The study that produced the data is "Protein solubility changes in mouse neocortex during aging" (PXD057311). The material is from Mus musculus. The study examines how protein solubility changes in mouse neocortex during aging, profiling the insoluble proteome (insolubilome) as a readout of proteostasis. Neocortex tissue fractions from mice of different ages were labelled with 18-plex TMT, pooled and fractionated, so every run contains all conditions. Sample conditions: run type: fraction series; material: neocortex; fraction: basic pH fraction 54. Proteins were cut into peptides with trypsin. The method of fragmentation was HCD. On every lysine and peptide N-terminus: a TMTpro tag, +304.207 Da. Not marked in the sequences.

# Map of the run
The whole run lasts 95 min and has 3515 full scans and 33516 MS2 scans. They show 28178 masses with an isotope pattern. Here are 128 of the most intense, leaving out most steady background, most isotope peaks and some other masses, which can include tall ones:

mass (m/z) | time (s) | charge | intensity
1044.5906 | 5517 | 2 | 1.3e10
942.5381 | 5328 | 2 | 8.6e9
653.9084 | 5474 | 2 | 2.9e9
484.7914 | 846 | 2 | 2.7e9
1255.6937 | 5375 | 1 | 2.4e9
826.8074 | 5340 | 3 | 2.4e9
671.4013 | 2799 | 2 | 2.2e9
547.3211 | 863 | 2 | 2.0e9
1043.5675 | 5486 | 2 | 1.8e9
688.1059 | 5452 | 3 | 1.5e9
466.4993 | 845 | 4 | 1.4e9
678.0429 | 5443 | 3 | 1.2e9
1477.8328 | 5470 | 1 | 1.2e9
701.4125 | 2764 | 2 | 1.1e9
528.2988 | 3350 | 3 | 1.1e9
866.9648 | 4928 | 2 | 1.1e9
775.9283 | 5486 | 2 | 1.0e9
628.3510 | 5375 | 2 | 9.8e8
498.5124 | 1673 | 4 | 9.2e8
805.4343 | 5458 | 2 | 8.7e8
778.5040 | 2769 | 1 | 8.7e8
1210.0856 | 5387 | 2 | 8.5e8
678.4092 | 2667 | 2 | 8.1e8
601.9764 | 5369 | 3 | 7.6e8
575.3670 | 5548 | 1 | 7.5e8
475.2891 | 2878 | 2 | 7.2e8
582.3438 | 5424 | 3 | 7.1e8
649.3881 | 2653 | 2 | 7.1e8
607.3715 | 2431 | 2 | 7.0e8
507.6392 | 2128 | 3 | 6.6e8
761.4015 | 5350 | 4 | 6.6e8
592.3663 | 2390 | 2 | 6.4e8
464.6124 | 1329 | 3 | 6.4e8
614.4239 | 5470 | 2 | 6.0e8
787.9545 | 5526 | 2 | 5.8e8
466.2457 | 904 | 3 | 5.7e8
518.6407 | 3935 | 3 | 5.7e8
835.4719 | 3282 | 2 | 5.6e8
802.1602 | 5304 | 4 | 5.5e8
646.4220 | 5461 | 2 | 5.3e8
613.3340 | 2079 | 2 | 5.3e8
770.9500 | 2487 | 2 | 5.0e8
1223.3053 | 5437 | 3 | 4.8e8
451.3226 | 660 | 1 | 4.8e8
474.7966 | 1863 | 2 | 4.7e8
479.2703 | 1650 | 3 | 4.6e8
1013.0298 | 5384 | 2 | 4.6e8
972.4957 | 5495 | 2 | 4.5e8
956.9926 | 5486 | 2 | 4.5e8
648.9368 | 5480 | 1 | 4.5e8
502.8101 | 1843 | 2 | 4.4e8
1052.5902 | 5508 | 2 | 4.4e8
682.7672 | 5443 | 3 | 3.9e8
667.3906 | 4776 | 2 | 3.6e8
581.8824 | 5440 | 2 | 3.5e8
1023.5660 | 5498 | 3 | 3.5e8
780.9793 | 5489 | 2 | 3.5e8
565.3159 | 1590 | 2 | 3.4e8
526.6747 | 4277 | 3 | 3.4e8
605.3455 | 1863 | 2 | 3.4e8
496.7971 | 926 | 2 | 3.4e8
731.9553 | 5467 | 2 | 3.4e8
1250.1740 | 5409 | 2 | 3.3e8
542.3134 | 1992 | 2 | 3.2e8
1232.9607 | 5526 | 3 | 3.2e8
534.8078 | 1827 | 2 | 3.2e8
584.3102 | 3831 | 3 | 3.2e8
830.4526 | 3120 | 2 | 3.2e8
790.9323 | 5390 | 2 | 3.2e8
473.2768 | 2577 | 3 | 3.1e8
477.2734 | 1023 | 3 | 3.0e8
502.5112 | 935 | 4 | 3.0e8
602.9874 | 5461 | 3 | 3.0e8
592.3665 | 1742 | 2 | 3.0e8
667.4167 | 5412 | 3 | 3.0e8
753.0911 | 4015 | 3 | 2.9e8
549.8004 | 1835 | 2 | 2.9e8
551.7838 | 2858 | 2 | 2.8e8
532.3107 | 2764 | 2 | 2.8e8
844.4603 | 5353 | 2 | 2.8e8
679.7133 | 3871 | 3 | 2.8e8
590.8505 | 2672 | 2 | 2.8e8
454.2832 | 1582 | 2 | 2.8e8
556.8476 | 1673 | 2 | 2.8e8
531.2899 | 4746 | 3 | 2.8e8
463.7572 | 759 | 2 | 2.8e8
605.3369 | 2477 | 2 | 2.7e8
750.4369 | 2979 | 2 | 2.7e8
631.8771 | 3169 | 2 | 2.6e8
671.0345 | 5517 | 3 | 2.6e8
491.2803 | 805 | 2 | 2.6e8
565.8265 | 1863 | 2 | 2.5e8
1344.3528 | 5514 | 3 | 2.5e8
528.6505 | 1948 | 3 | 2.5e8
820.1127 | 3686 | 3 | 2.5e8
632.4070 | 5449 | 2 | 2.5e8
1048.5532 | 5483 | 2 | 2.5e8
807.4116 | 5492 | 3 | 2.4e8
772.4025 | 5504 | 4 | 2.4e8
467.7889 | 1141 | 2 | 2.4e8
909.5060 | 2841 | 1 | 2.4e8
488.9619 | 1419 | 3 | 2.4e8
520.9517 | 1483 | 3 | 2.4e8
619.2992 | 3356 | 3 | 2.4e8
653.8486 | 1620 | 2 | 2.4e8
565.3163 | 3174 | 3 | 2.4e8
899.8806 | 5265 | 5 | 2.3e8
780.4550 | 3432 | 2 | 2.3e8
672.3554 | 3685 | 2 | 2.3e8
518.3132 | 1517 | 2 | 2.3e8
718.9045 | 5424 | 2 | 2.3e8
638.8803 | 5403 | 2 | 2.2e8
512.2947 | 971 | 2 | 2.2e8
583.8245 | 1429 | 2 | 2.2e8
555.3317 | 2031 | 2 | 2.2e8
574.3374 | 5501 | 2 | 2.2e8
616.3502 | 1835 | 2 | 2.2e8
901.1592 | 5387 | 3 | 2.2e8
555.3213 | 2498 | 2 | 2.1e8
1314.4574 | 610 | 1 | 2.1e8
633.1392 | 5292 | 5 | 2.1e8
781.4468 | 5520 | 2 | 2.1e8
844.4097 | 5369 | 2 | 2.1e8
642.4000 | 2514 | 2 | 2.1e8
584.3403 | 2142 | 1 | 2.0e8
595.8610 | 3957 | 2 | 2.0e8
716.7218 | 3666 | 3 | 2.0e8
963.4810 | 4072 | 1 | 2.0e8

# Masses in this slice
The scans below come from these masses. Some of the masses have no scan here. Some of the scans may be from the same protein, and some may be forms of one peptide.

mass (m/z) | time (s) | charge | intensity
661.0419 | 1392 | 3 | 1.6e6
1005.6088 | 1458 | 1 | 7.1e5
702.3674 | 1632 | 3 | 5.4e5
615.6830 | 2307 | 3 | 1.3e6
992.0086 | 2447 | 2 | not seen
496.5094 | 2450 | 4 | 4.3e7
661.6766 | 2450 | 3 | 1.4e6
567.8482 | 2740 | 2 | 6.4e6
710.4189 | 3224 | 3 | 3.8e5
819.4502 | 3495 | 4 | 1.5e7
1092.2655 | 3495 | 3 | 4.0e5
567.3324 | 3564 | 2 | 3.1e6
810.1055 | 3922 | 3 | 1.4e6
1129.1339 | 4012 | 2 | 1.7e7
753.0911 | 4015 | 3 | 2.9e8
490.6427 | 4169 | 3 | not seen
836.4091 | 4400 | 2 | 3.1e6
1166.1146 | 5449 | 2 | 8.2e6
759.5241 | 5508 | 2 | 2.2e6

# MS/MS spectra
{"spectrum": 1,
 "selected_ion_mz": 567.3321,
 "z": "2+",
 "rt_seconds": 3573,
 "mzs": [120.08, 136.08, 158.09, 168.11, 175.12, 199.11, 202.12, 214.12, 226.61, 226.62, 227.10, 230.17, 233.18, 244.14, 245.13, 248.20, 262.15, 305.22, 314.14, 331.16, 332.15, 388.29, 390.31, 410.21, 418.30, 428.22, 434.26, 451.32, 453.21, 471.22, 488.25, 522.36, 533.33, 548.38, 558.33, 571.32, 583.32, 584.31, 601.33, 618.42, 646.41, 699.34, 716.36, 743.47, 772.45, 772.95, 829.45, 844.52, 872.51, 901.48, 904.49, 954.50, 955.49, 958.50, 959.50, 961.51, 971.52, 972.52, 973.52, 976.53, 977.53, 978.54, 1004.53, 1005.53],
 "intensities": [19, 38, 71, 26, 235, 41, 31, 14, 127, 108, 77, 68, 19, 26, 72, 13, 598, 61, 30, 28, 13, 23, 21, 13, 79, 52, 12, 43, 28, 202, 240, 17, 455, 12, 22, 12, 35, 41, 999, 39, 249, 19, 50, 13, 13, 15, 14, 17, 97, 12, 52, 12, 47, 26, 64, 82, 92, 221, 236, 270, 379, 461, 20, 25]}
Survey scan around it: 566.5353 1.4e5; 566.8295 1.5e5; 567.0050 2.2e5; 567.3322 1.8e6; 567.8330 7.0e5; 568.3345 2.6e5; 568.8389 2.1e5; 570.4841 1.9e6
Labelled peaks:
ion	m/z
y5	601.33
y2	262.15
b2	533.33
b3	646.41
y4	488.25
y1	175.12
y4-NH3	471.22
b5	872.51
b1	418.30
int PE	227.10
y2-NH3	245.13
y1-NH3	158.09
whole tag	305.22
y6	716.36
y5-NH3	584.31
int PE-CO	199.11
a3	618.42
y5-H2O	583.32
int PES	314.14
y2-H2O	244.14
p-H2O^2+	558.33
a1	390.31
y6-NH3	699.34
a5	844.52
b4	743.47
Possible identities:
  LDIPESR: secure, 99%

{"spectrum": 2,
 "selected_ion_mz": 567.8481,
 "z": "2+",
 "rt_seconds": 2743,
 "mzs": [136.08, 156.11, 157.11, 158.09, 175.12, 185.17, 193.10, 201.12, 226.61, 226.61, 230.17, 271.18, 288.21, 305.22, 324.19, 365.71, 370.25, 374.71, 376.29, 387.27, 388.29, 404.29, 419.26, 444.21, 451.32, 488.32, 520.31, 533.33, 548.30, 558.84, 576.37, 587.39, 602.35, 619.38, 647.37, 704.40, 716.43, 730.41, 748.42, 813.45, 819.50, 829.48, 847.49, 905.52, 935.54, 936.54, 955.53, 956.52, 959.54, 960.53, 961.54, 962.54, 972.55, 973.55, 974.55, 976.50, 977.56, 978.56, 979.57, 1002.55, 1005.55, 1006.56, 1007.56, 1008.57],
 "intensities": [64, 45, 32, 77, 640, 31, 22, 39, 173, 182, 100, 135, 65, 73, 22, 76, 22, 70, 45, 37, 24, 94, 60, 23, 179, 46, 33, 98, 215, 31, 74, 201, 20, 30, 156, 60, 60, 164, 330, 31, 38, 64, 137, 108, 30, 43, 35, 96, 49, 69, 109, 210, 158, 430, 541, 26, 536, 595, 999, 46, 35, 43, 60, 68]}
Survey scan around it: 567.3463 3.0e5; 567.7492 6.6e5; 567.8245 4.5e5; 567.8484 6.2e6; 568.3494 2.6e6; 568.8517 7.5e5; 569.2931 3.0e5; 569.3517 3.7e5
Labelled peaks:
ion	m/z
y1	175.12
b4	748.42
b2	548.30
y5	587.39
b4-H2O	730.41
b3	647.37
b5	847.49
y2-NH3	271.18
y1-NH3	158.09
whole tag	305.22
y2	288.21
b5-H2O	829.48
b1	419.26
y6	716.43
y4	488.32
a5	819.50
y3	387.27
a2	520.31
y1-H2O	157.11
p-H2O^2+	558.84
a3	619.38
y3-NH3	370.25
Possible identities:
  NEVTVLR: secure, 99%

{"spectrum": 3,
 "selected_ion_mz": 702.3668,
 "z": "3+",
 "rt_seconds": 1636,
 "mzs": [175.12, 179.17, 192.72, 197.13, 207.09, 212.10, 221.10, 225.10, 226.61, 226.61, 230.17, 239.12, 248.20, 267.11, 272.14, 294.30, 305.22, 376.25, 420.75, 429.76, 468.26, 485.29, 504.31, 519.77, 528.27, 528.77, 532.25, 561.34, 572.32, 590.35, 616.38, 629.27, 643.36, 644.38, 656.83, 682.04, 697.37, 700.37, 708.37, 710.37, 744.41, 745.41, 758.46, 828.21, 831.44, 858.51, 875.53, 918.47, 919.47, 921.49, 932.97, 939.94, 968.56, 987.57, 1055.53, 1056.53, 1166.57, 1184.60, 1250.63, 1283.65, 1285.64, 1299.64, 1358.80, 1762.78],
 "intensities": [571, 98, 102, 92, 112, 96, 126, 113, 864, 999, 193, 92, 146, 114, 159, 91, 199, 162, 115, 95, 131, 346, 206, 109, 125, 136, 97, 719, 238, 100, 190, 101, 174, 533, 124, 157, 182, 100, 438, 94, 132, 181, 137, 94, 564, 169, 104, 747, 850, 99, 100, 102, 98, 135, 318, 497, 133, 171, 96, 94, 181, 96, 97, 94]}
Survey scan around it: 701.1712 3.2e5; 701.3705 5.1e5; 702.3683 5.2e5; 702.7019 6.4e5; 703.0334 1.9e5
Labelled peaks:
ion	m/z
y9 M+1	919.47
y9	918.47
b4	561.34
y1	175.12
y8	831.44
b5-CH4SO	644.38
b5	708.37
y4	485.29
y10	1055.53
y5	572.32
b3	504.31
whole tag	305.22
y6	643.36
b7-CH4SO	858.51
b1	376.25
y2-NH3	272.14
y10^2+ M+1	528.77
y11-NH3	1166.57
y7	744.41
y4-NH3	468.26
y10^2+	528.27
Possible identities:
  AGAGM[Oxidation]ITQHSSTASPVNR: secure, 99%

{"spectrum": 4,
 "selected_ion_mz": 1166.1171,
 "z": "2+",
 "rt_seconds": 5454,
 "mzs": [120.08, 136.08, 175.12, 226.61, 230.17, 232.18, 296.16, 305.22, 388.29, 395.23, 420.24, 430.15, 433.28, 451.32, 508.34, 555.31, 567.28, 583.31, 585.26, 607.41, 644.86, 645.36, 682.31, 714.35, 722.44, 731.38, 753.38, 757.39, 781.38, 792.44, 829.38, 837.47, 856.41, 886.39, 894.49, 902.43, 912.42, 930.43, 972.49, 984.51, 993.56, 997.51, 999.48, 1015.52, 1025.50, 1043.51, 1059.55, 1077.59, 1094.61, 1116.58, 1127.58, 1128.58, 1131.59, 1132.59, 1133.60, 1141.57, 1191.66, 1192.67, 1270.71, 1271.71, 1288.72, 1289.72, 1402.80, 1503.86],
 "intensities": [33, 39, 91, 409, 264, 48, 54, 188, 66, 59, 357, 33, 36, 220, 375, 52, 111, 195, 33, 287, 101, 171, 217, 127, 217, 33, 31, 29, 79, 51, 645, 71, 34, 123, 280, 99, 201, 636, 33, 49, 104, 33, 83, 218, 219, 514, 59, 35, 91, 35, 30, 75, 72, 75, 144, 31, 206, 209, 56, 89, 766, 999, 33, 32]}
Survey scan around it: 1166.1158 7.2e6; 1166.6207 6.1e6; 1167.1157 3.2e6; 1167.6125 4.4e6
Labelled peaks:
ion	m/z
y10 M+1	1289.72
y10	1288.72
b4	829.38
b5	930.43
b6	1043.51
y2	508.34
b1	420.24
y3	607.41
y6	894.49
y1	451.32
b6-H2O	1025.50
a6	1015.52
y4	722.44
y9 M+1	1192.67
y9	1191.66
b5-H2O	912.42
b2	583.31
whole tag	305.22
b3	714.35
int PPTVGD	567.28
y7	993.56
y10^2+	644.86
a5	902.43
y8	1094.61
y5	837.47
int PPTV	395.23
y10-H2O	1270.71
int PPT	296.16
a2	555.31
imm(Y)	136.08
y8-NH3	1077.59
int PTVGDD	585.26
Possible identities:
  DYMDTLPPTVGDDVGK: secure, 99%

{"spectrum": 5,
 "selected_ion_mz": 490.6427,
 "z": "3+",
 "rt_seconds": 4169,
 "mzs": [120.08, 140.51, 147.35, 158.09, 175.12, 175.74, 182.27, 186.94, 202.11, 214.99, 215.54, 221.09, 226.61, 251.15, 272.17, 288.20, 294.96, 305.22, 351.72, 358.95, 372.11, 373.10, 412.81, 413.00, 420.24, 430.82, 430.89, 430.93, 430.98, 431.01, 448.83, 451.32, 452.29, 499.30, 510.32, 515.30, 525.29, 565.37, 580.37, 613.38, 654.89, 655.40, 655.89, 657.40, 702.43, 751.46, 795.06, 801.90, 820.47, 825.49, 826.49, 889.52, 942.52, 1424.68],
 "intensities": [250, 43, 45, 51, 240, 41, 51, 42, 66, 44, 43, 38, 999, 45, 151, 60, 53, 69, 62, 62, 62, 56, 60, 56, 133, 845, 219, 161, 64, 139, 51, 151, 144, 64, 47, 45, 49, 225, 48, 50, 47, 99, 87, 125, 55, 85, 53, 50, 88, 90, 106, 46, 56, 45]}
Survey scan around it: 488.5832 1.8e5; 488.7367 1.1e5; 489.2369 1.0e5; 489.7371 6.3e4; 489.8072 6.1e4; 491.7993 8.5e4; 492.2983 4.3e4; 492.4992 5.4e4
Labelled peaks:
ion	m/z
imm(F)	120.08
y1	175.12
b2	565.37
y2	272.17
b1	452.29
y5	655.40
y6-NH3	751.46
whole tag	305.22
b3^2+	351.72
b3	702.43
y1-NH3	158.09
y4-NH3	525.29
Possible identities:
  FLHLLNRPR: secure, 99%

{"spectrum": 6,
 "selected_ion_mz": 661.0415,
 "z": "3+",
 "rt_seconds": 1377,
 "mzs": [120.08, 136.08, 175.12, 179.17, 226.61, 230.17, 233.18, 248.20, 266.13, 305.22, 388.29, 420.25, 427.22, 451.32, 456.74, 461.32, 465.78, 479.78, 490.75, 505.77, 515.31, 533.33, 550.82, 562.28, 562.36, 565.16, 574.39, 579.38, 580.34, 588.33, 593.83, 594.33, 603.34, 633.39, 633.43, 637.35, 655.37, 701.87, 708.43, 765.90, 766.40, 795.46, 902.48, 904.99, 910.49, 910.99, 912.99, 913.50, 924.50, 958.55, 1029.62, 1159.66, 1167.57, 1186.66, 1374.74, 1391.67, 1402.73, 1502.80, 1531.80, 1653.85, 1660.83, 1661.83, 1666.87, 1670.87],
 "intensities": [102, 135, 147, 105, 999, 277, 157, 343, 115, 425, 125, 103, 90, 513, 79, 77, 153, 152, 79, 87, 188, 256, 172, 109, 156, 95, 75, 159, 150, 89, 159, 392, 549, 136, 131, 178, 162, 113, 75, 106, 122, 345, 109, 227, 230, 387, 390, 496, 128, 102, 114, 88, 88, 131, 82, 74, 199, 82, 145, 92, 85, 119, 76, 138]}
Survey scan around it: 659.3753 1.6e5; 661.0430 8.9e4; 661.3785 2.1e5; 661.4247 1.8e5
Labelled peaks:
ion	m/z
y1	451.32
whole tag	305.22
y4	795.46
b10	1402.73
b9^2+	637.35
p-NH3^3+	655.37
y2	579.38
b8^2+	593.83
y2-NH3	562.36
b6^2+	479.78
b8	1186.66
y5	924.50
b11^2+ M+1	766.40
b10^2+	701.87
b11^2+	765.90
b6	958.55
a10	1374.74
y11-H2O	1502.80
b1	461.32
y3	708.43
Possible identities:
  RPQANSVESEQK: secure, 99%

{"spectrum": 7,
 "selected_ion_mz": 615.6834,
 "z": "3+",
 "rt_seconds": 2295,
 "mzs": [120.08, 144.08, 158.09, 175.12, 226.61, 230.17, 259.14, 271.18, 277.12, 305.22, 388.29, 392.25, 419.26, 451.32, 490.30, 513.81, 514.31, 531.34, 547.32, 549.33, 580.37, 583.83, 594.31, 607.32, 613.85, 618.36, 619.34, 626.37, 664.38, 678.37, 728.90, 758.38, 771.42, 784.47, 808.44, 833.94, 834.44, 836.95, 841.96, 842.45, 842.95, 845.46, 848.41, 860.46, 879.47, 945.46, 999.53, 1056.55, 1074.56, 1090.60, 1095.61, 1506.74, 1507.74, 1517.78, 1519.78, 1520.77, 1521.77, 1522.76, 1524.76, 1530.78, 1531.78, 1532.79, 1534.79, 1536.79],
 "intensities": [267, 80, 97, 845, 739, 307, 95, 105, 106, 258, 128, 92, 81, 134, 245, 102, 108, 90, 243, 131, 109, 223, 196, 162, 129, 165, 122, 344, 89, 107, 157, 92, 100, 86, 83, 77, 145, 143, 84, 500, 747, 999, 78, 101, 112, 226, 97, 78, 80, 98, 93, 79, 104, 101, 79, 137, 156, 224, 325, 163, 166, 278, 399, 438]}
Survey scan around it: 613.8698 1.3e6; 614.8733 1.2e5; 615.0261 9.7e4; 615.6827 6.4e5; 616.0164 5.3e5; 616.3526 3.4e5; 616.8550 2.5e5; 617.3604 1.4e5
Labelled peaks:
ion	m/z
y1	175.12
y8^2+	626.37
whole tag	305.22
y4	490.30
b3	594.31
b8^2+	728.90
b5^2+	549.33
b6^2+	613.85
y5	619.34
b4^2+ M+1	514.31
b7^2+	678.37
b4^2+	513.81
y1-NH3	158.09
y2-NH3	259.14
b1	392.25
Possible identities:
  SSDKAEETLTR: secure, 99%

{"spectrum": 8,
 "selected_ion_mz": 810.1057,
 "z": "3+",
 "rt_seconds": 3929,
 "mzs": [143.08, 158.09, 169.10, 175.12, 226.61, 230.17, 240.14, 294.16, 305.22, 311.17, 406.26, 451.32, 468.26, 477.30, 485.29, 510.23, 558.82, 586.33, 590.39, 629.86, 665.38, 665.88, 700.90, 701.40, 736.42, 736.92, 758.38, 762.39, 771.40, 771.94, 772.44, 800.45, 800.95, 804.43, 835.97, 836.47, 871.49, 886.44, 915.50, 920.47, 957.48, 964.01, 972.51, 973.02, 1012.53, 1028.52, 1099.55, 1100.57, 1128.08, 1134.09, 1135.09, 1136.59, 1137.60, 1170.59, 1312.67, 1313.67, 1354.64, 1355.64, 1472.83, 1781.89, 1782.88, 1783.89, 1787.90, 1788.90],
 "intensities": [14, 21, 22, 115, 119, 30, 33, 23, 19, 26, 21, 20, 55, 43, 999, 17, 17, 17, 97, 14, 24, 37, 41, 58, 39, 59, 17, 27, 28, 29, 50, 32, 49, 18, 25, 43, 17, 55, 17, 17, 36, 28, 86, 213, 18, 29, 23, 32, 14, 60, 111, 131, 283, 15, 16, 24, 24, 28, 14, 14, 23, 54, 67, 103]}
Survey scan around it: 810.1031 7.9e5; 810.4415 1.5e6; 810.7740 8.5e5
Labelled peaks:
ion	m/z
y5	485.29
y1	175.12
b3	590.39
b19^2+	972.51
b13^2+ M+1	736.92
b12^2+ M+1	701.40
y5-NH3	468.26
y10	886.44
b14^2+ M+1	772.44
b15^2+ M+1	800.95
b2	477.30
b16^2+ M+1	836.47
b12^2+	700.90
b13^2+	736.42
b11^2+ M+1	665.88
y11	957.48
int PAA	240.14
b15^2+	800.45
b14^2+	771.94
y12	1028.52
b19-NH3^2+	964.01
int PAAA	311.17
b16^2+	835.97
b11^2+	665.38
y16 M+1	1313.67
y13	1099.55
int PA	169.10
y1-NH3	158.09
b1	406.26
whole tag	305.22
p-NH3^3+	804.43
b20-NH3^2+	1012.53
y8	758.38
b17^2+	871.49
b8^2+	558.82
y16	1312.67
y14	1170.59
int AA	143.08
b10^2+	629.86
Possible identities:
  TALPGRSEAAAAAAGAASDPAAAR: secure, 99%

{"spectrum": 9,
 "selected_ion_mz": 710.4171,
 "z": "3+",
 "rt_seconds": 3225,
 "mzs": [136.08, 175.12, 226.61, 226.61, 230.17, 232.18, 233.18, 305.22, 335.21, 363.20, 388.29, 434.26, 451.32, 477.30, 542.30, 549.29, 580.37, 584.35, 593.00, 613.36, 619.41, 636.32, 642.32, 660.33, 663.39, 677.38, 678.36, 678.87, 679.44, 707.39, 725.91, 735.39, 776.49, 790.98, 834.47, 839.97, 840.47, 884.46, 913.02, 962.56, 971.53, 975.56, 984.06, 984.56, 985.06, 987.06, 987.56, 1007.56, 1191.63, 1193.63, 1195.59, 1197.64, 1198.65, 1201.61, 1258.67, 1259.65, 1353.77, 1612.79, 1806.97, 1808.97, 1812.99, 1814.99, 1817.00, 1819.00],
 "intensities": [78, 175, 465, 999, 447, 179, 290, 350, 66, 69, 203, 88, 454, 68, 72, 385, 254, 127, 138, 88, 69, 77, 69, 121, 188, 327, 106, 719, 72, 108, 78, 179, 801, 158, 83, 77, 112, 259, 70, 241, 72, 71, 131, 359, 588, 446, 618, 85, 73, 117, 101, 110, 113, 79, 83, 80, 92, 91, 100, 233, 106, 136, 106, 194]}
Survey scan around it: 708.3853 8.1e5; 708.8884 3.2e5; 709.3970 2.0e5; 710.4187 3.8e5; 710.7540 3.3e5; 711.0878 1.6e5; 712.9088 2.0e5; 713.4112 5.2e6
Labelled peaks:
ion	m/z
y4	776.49
y1	451.32
b2	549.29
whole tag	305.22
b7^2+	677.38
y2	580.37
y6	962.56
b4	735.39
y9^2+	790.98
b5^2+	584.35
b10^2+ M+1	840.47
a4	707.39
b7	1353.77
b1	434.26
b8^2+	725.91
b10^2+	839.97
b3	636.32
y3	679.44
int SVK	619.41
Possible identities:
  EDSVKGEPVEK: secure, 99%

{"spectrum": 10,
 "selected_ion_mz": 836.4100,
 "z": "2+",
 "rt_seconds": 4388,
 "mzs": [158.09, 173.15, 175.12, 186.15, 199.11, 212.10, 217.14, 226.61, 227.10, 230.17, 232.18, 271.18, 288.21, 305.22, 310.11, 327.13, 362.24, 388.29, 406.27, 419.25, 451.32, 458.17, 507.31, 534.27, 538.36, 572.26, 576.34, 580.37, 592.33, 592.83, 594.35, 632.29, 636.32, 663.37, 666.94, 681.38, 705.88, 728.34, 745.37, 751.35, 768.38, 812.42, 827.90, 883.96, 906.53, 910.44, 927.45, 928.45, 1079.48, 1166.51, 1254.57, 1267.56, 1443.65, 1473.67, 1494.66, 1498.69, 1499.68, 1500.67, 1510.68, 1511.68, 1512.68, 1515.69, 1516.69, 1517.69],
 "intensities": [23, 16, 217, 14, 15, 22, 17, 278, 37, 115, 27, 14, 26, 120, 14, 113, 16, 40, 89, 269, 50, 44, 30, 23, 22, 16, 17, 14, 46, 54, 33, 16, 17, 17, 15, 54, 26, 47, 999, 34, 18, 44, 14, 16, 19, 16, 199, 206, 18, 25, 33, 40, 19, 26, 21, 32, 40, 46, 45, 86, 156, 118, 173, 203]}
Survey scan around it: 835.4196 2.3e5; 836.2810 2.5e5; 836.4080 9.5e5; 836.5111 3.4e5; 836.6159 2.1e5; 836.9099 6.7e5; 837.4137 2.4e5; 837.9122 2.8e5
Labelled peaks:
ion	m/z
y6	745.37
y3	419.25
y1	175.12
b6 M+1	928.45
b6	927.45
whole tag	305.22
int DPN	327.13
b1	406.27
b4	681.38
y6-NH3	728.34
b5	812.42
int MDPN	458.17
b3	594.35
b2	507.31
y2	288.21
y4	534.27
y1-NH3	158.09
int PN	212.10
b4-H2O	663.37
b3-H2O	576.34
y2-NH3	271.18
p-NH3^2+	827.90
Possible identities:
  TTSSMDPNDMLR: secure, 99%

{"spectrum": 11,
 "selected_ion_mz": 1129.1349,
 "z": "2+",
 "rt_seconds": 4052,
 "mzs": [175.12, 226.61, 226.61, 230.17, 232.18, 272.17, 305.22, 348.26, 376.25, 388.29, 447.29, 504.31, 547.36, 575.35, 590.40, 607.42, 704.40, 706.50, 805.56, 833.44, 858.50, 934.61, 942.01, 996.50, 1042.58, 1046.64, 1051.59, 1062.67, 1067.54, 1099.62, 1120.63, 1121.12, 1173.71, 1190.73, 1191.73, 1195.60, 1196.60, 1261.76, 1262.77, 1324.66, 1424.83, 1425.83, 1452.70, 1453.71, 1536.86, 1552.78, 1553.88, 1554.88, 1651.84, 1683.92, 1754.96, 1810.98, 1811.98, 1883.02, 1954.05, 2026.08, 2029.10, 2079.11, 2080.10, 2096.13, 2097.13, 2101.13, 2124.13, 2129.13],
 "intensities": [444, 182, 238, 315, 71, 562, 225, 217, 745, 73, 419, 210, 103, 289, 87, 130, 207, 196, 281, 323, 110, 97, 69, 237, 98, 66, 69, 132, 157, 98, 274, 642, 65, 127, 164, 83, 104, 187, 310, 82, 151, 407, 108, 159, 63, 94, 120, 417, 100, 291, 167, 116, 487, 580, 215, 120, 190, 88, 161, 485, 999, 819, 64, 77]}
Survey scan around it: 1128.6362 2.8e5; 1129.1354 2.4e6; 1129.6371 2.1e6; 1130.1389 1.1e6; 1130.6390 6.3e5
Labelled peaks:
ion	m/z
b1	376.25
p-NH3^2+ M+1	1121.12
y1	175.12
b2	447.29
b6	833.44
b4	575.35
y4	805.56
p-NH3^2+	1120.63
b7	996.50
whole tag	305.22
a1	348.26
b3	504.31
b5	704.40
y3	706.50
y8	1261.76
y7 M+1	1191.73
b11 M+1	1453.71
b8	1067.54
y9	1424.83
y6	1062.67
y2	607.42
y7	1190.73
y10	1553.88
y13	1810.98
b11	1452.70
b9 M+1	1196.60
a4	547.36
y5	934.61
y2-NH3	590.40
b9	1195.60
y7-NH3	1173.71
y10-NH3	1536.86
Possible identities:
  AAGAEEYAQQEVVKR: secure, 99%

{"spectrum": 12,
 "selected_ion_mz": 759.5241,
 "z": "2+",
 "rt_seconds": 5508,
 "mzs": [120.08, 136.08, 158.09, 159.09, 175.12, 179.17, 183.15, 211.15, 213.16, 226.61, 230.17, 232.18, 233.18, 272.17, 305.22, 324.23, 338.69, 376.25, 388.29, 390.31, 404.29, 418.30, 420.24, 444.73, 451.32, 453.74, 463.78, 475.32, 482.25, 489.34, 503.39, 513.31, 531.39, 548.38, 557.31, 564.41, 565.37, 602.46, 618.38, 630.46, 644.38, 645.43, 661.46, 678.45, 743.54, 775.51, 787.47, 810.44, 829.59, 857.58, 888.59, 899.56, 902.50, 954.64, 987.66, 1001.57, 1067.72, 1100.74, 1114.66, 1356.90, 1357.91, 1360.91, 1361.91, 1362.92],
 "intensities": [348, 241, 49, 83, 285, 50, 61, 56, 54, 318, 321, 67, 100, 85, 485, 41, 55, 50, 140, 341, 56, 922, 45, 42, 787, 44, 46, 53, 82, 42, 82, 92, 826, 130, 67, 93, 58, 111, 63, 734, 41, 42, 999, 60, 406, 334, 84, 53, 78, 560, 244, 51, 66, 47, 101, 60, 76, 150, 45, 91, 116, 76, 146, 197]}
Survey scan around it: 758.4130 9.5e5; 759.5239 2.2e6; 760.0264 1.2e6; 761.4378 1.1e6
Labelled peaks:
ion	m/z
y3	661.46
b1	418.30
b2	531.39
y1	451.32
b3	630.46
b5	857.58
whole tag	305.22
b4	743.54
a1	390.31
y4	775.51
y5	888.59
y7	1100.74
a3	602.46
y6	987.66
y2	564.41
a2	503.39
a5	829.59
b7	1067.72
int PI-CO	183.15
int PI	211.15
int LV	213.16
b6	954.64
Possible identities:
  LLVLNPIK: secure, 99%

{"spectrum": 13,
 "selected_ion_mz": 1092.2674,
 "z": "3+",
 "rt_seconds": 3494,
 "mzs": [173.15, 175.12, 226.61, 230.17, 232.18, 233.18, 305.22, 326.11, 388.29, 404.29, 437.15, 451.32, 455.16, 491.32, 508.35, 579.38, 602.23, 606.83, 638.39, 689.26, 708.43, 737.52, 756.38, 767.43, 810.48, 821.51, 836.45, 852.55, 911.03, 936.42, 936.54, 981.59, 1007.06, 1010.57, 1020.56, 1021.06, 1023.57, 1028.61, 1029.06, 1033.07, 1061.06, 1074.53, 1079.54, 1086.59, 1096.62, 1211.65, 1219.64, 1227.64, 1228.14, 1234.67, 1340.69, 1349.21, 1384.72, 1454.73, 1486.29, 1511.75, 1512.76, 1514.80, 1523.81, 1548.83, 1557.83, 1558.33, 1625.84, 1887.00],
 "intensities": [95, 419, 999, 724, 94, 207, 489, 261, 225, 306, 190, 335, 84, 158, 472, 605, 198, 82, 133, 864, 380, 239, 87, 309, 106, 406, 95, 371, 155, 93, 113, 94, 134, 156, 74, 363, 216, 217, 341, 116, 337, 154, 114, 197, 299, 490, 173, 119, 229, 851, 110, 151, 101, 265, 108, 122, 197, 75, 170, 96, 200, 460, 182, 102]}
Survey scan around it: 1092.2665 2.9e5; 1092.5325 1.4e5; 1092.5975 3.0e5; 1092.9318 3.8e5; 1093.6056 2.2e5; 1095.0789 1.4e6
Labelled peaks:
ion	m/z
y9	1234.67
y3	579.38
b5	1211.65
whole tag	305.22
y2	508.35
y5	821.51
y4	708.43
b2	852.55
b10^2+	1021.06
y1	451.32
b4	1096.62
b7	1454.73
b1	737.52
b14^2+ M+1	1228.14
y7	1023.57
b8 M+1	1512.76
p-NH3^3+	1086.59
y2-NH3	491.32
y12^2+	911.03
b8	1511.75
b14^2+	1227.64
y6	936.54
b6	1340.69
b3	981.59
b8^2+	756.38
Possible identities:
  KDEDDENGPKPNSDLEAGK: secure, 99%

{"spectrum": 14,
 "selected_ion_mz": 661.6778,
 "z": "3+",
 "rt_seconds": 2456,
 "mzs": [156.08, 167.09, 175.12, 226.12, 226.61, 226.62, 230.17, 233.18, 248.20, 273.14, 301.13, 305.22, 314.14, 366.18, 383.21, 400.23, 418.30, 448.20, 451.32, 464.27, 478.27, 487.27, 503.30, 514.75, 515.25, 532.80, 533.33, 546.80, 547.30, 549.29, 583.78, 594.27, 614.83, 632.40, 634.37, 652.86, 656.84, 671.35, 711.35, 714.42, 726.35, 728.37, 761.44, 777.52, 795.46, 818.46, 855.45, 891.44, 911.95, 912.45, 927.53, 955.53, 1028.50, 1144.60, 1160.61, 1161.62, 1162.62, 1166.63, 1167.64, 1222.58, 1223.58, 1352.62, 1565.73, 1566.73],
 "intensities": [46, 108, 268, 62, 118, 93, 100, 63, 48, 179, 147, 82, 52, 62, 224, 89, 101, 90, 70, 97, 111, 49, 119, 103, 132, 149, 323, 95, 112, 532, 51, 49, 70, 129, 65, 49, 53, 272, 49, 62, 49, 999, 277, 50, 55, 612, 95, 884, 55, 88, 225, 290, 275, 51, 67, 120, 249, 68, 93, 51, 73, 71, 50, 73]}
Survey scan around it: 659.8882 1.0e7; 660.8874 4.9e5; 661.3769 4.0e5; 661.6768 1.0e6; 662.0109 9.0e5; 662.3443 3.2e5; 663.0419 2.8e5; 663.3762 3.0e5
Labelled peaks:
ion	m/z
y7	728.37
y8	891.44
b5	818.46
b2	533.33
b6	955.53
b4	761.44
y9	1028.50
y6	671.35
y1	175.12
a6	927.53
y3-NH3	383.21
int HY-CO	273.14
int HY	301.13
y9^2+ M+1	515.25
b3	632.40
b7^2+ M+1	547.30
b6^2+	478.27
y9^2+	514.75
b1	418.30
b7^2+	546.80
y3	400.23
whole tag	305.22
y11 M+1	1223.58
y14 M+1	1566.73
int PQ	226.12
b9^2+	656.84
y11	1222.58
y14	1565.73
y4	487.27
y7-NH3	711.35
Possible identities:
  IDVEGHHYGPSSPQR: secure, 99%

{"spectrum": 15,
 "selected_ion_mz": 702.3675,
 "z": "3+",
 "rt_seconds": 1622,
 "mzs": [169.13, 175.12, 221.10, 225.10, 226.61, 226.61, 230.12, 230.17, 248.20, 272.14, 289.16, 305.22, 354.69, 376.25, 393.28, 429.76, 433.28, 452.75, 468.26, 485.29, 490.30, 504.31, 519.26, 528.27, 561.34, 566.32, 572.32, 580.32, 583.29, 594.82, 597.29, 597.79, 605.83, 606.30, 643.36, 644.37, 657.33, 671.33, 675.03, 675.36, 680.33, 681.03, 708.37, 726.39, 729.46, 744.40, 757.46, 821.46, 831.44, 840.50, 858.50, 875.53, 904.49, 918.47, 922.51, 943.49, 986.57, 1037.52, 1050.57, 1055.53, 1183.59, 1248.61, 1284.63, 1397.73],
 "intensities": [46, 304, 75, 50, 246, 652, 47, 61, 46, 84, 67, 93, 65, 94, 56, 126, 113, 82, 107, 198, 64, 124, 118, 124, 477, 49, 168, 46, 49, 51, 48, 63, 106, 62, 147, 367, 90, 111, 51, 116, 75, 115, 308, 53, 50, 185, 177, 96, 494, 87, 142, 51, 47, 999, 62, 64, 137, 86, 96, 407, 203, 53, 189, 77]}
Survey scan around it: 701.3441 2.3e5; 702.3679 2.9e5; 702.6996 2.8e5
Same precursor as scan 3 and at about the same time. Shared peaks include that scan's y4, y5, y6, y7, y8, y9, y10 and y10^2+.
Labelled peaks:
ion	m/z
y9	918.47
y8	831.44
b4	561.34
y10	1055.53
b5-CH4SO	644.37
b5	708.37
y1	175.12
y11	1183.59
y4	485.29
y12	1284.63
y7	744.40
b6-CH4SO	757.46
y5	572.32
y6	643.36
b7-CH4SO	858.50
b8-CH4SO	986.57
b3	504.31
y10^2+	528.27
y10-H2O^2+	519.26
p-CH4SO^3+	681.03
b2	433.28
y4-NH3	468.26
b6	821.46
b8	1050.57
b1	376.25
whole tag	305.22
y10-H2O	1037.52
y2-NH3	272.14
y13	1397.73
y2	289.16
b7	922.51
int HS	225.10
y11-H2O^2+	583.29
b7-H2O	904.49
int TQ	230.12
Possible identities:
  AGAGM[Oxidation]ITQHSSTASPVNR: secure, 99%

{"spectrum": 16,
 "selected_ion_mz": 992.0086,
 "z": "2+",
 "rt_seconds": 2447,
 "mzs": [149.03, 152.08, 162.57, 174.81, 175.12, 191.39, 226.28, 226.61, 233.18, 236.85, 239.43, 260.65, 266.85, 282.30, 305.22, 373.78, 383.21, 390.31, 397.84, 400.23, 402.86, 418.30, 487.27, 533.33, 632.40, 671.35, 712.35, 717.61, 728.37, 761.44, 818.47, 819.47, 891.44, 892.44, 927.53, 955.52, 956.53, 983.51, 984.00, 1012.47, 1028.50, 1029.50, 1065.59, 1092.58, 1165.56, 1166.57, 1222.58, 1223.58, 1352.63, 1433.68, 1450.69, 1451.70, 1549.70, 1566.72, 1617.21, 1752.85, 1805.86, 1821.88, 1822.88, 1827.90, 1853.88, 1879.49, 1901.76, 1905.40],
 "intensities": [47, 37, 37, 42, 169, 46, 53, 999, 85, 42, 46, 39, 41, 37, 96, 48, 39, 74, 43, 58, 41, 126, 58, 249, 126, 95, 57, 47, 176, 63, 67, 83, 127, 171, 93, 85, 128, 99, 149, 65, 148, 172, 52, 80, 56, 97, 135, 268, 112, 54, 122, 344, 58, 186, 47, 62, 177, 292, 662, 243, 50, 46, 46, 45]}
Same neutral mass as scan 14, at another charge and at about the same time. The peaks in common include that scan's y1, y3, y4, y6, y7, y8, y9 and y11.
Labelled peaks:
ion	m/z
b2	533.33
y7	728.37
y9 M+1	1029.50
y1	175.12
p-NH3^2+ M+1	984.00
y9	1028.50
y11	1222.58
y8	891.44
b1	418.30
b3	632.40
y13	1450.69
p-NH3^2+	983.51
whole tag	305.22
y6	671.35
a6	927.53
b6	955.52
b7	1092.58
a1	390.31
b5	818.47
b4	761.44
y4	487.27
y3	400.23
y10	1165.56
y3-NH3	383.21
Possible identities:
  IDVEGHHYGPSSPQR: secure, 99%

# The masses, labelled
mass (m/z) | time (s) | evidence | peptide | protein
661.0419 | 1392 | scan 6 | RPQANSVESEQK | Mark1
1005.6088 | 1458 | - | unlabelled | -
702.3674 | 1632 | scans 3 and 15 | AGAGM[Oxidation]ITQHSSTASPVNR | Sltm
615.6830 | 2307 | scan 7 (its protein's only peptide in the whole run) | SSDKAEETLTR | Ddx50 (rests on one peptide)
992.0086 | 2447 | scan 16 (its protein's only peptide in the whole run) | IDVEGHHYGPSSPQR | Enpp6 (rests on one peptide)
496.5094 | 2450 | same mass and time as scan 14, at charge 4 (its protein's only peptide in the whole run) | IDVEGHHYGPSSPQR | Enpp6 (rests on one peptide)
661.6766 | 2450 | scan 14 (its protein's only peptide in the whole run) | IDVEGHHYGPSSPQR | Enpp6 (rests on one peptide)
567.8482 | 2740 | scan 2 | NEVTVLR | Clip1
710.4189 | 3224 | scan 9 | EDSVKGEPVEK | Sltm
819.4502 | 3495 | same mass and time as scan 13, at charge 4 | KDEDDENGPKPNSDLEAGK | Scn2a
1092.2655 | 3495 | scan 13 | KDEDDENGPKPNSDLEAGK | Scn2a
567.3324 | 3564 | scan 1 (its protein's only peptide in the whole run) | LDIPESR | Plxnb2 (rests on one peptide)
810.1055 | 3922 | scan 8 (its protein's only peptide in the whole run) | TALPGRSEAAAAAAGAASDPAAAR | Naa30 (rests on one peptide)
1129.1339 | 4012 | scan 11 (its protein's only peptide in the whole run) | AAGAEEYAQQEVVKR | Cnp (rests on one peptide)
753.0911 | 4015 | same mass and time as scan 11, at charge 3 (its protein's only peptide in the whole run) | AAGAEEYAQQEVVKR | Cnp (rests on one peptide)
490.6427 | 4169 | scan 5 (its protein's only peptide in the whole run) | FLHLLNRPR | Vwa8 (rests on one peptide)
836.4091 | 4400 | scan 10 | TTSSMDPNDMLR | Mark1
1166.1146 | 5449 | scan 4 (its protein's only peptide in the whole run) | DYMDTLPPTVGDDVGK | Cpsf6 (rests on one peptide)
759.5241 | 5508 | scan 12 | LLVLNPIK | Mark1

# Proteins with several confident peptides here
- Scans 3, 9 and 15: 2 peptides of SAFB-like transcription modulator (Sltm, Q8CH25). These scans cover residues 309-319 and 986-1003 of its 1031 residues.
- Scans 6, 10 and 12: 3 peptides of Serine/threonine-protein kinase MARK1 (Mark1, Q8VHJ5). These scans cover residues 291-298, 439-450 and 708-719 of its 795 residues.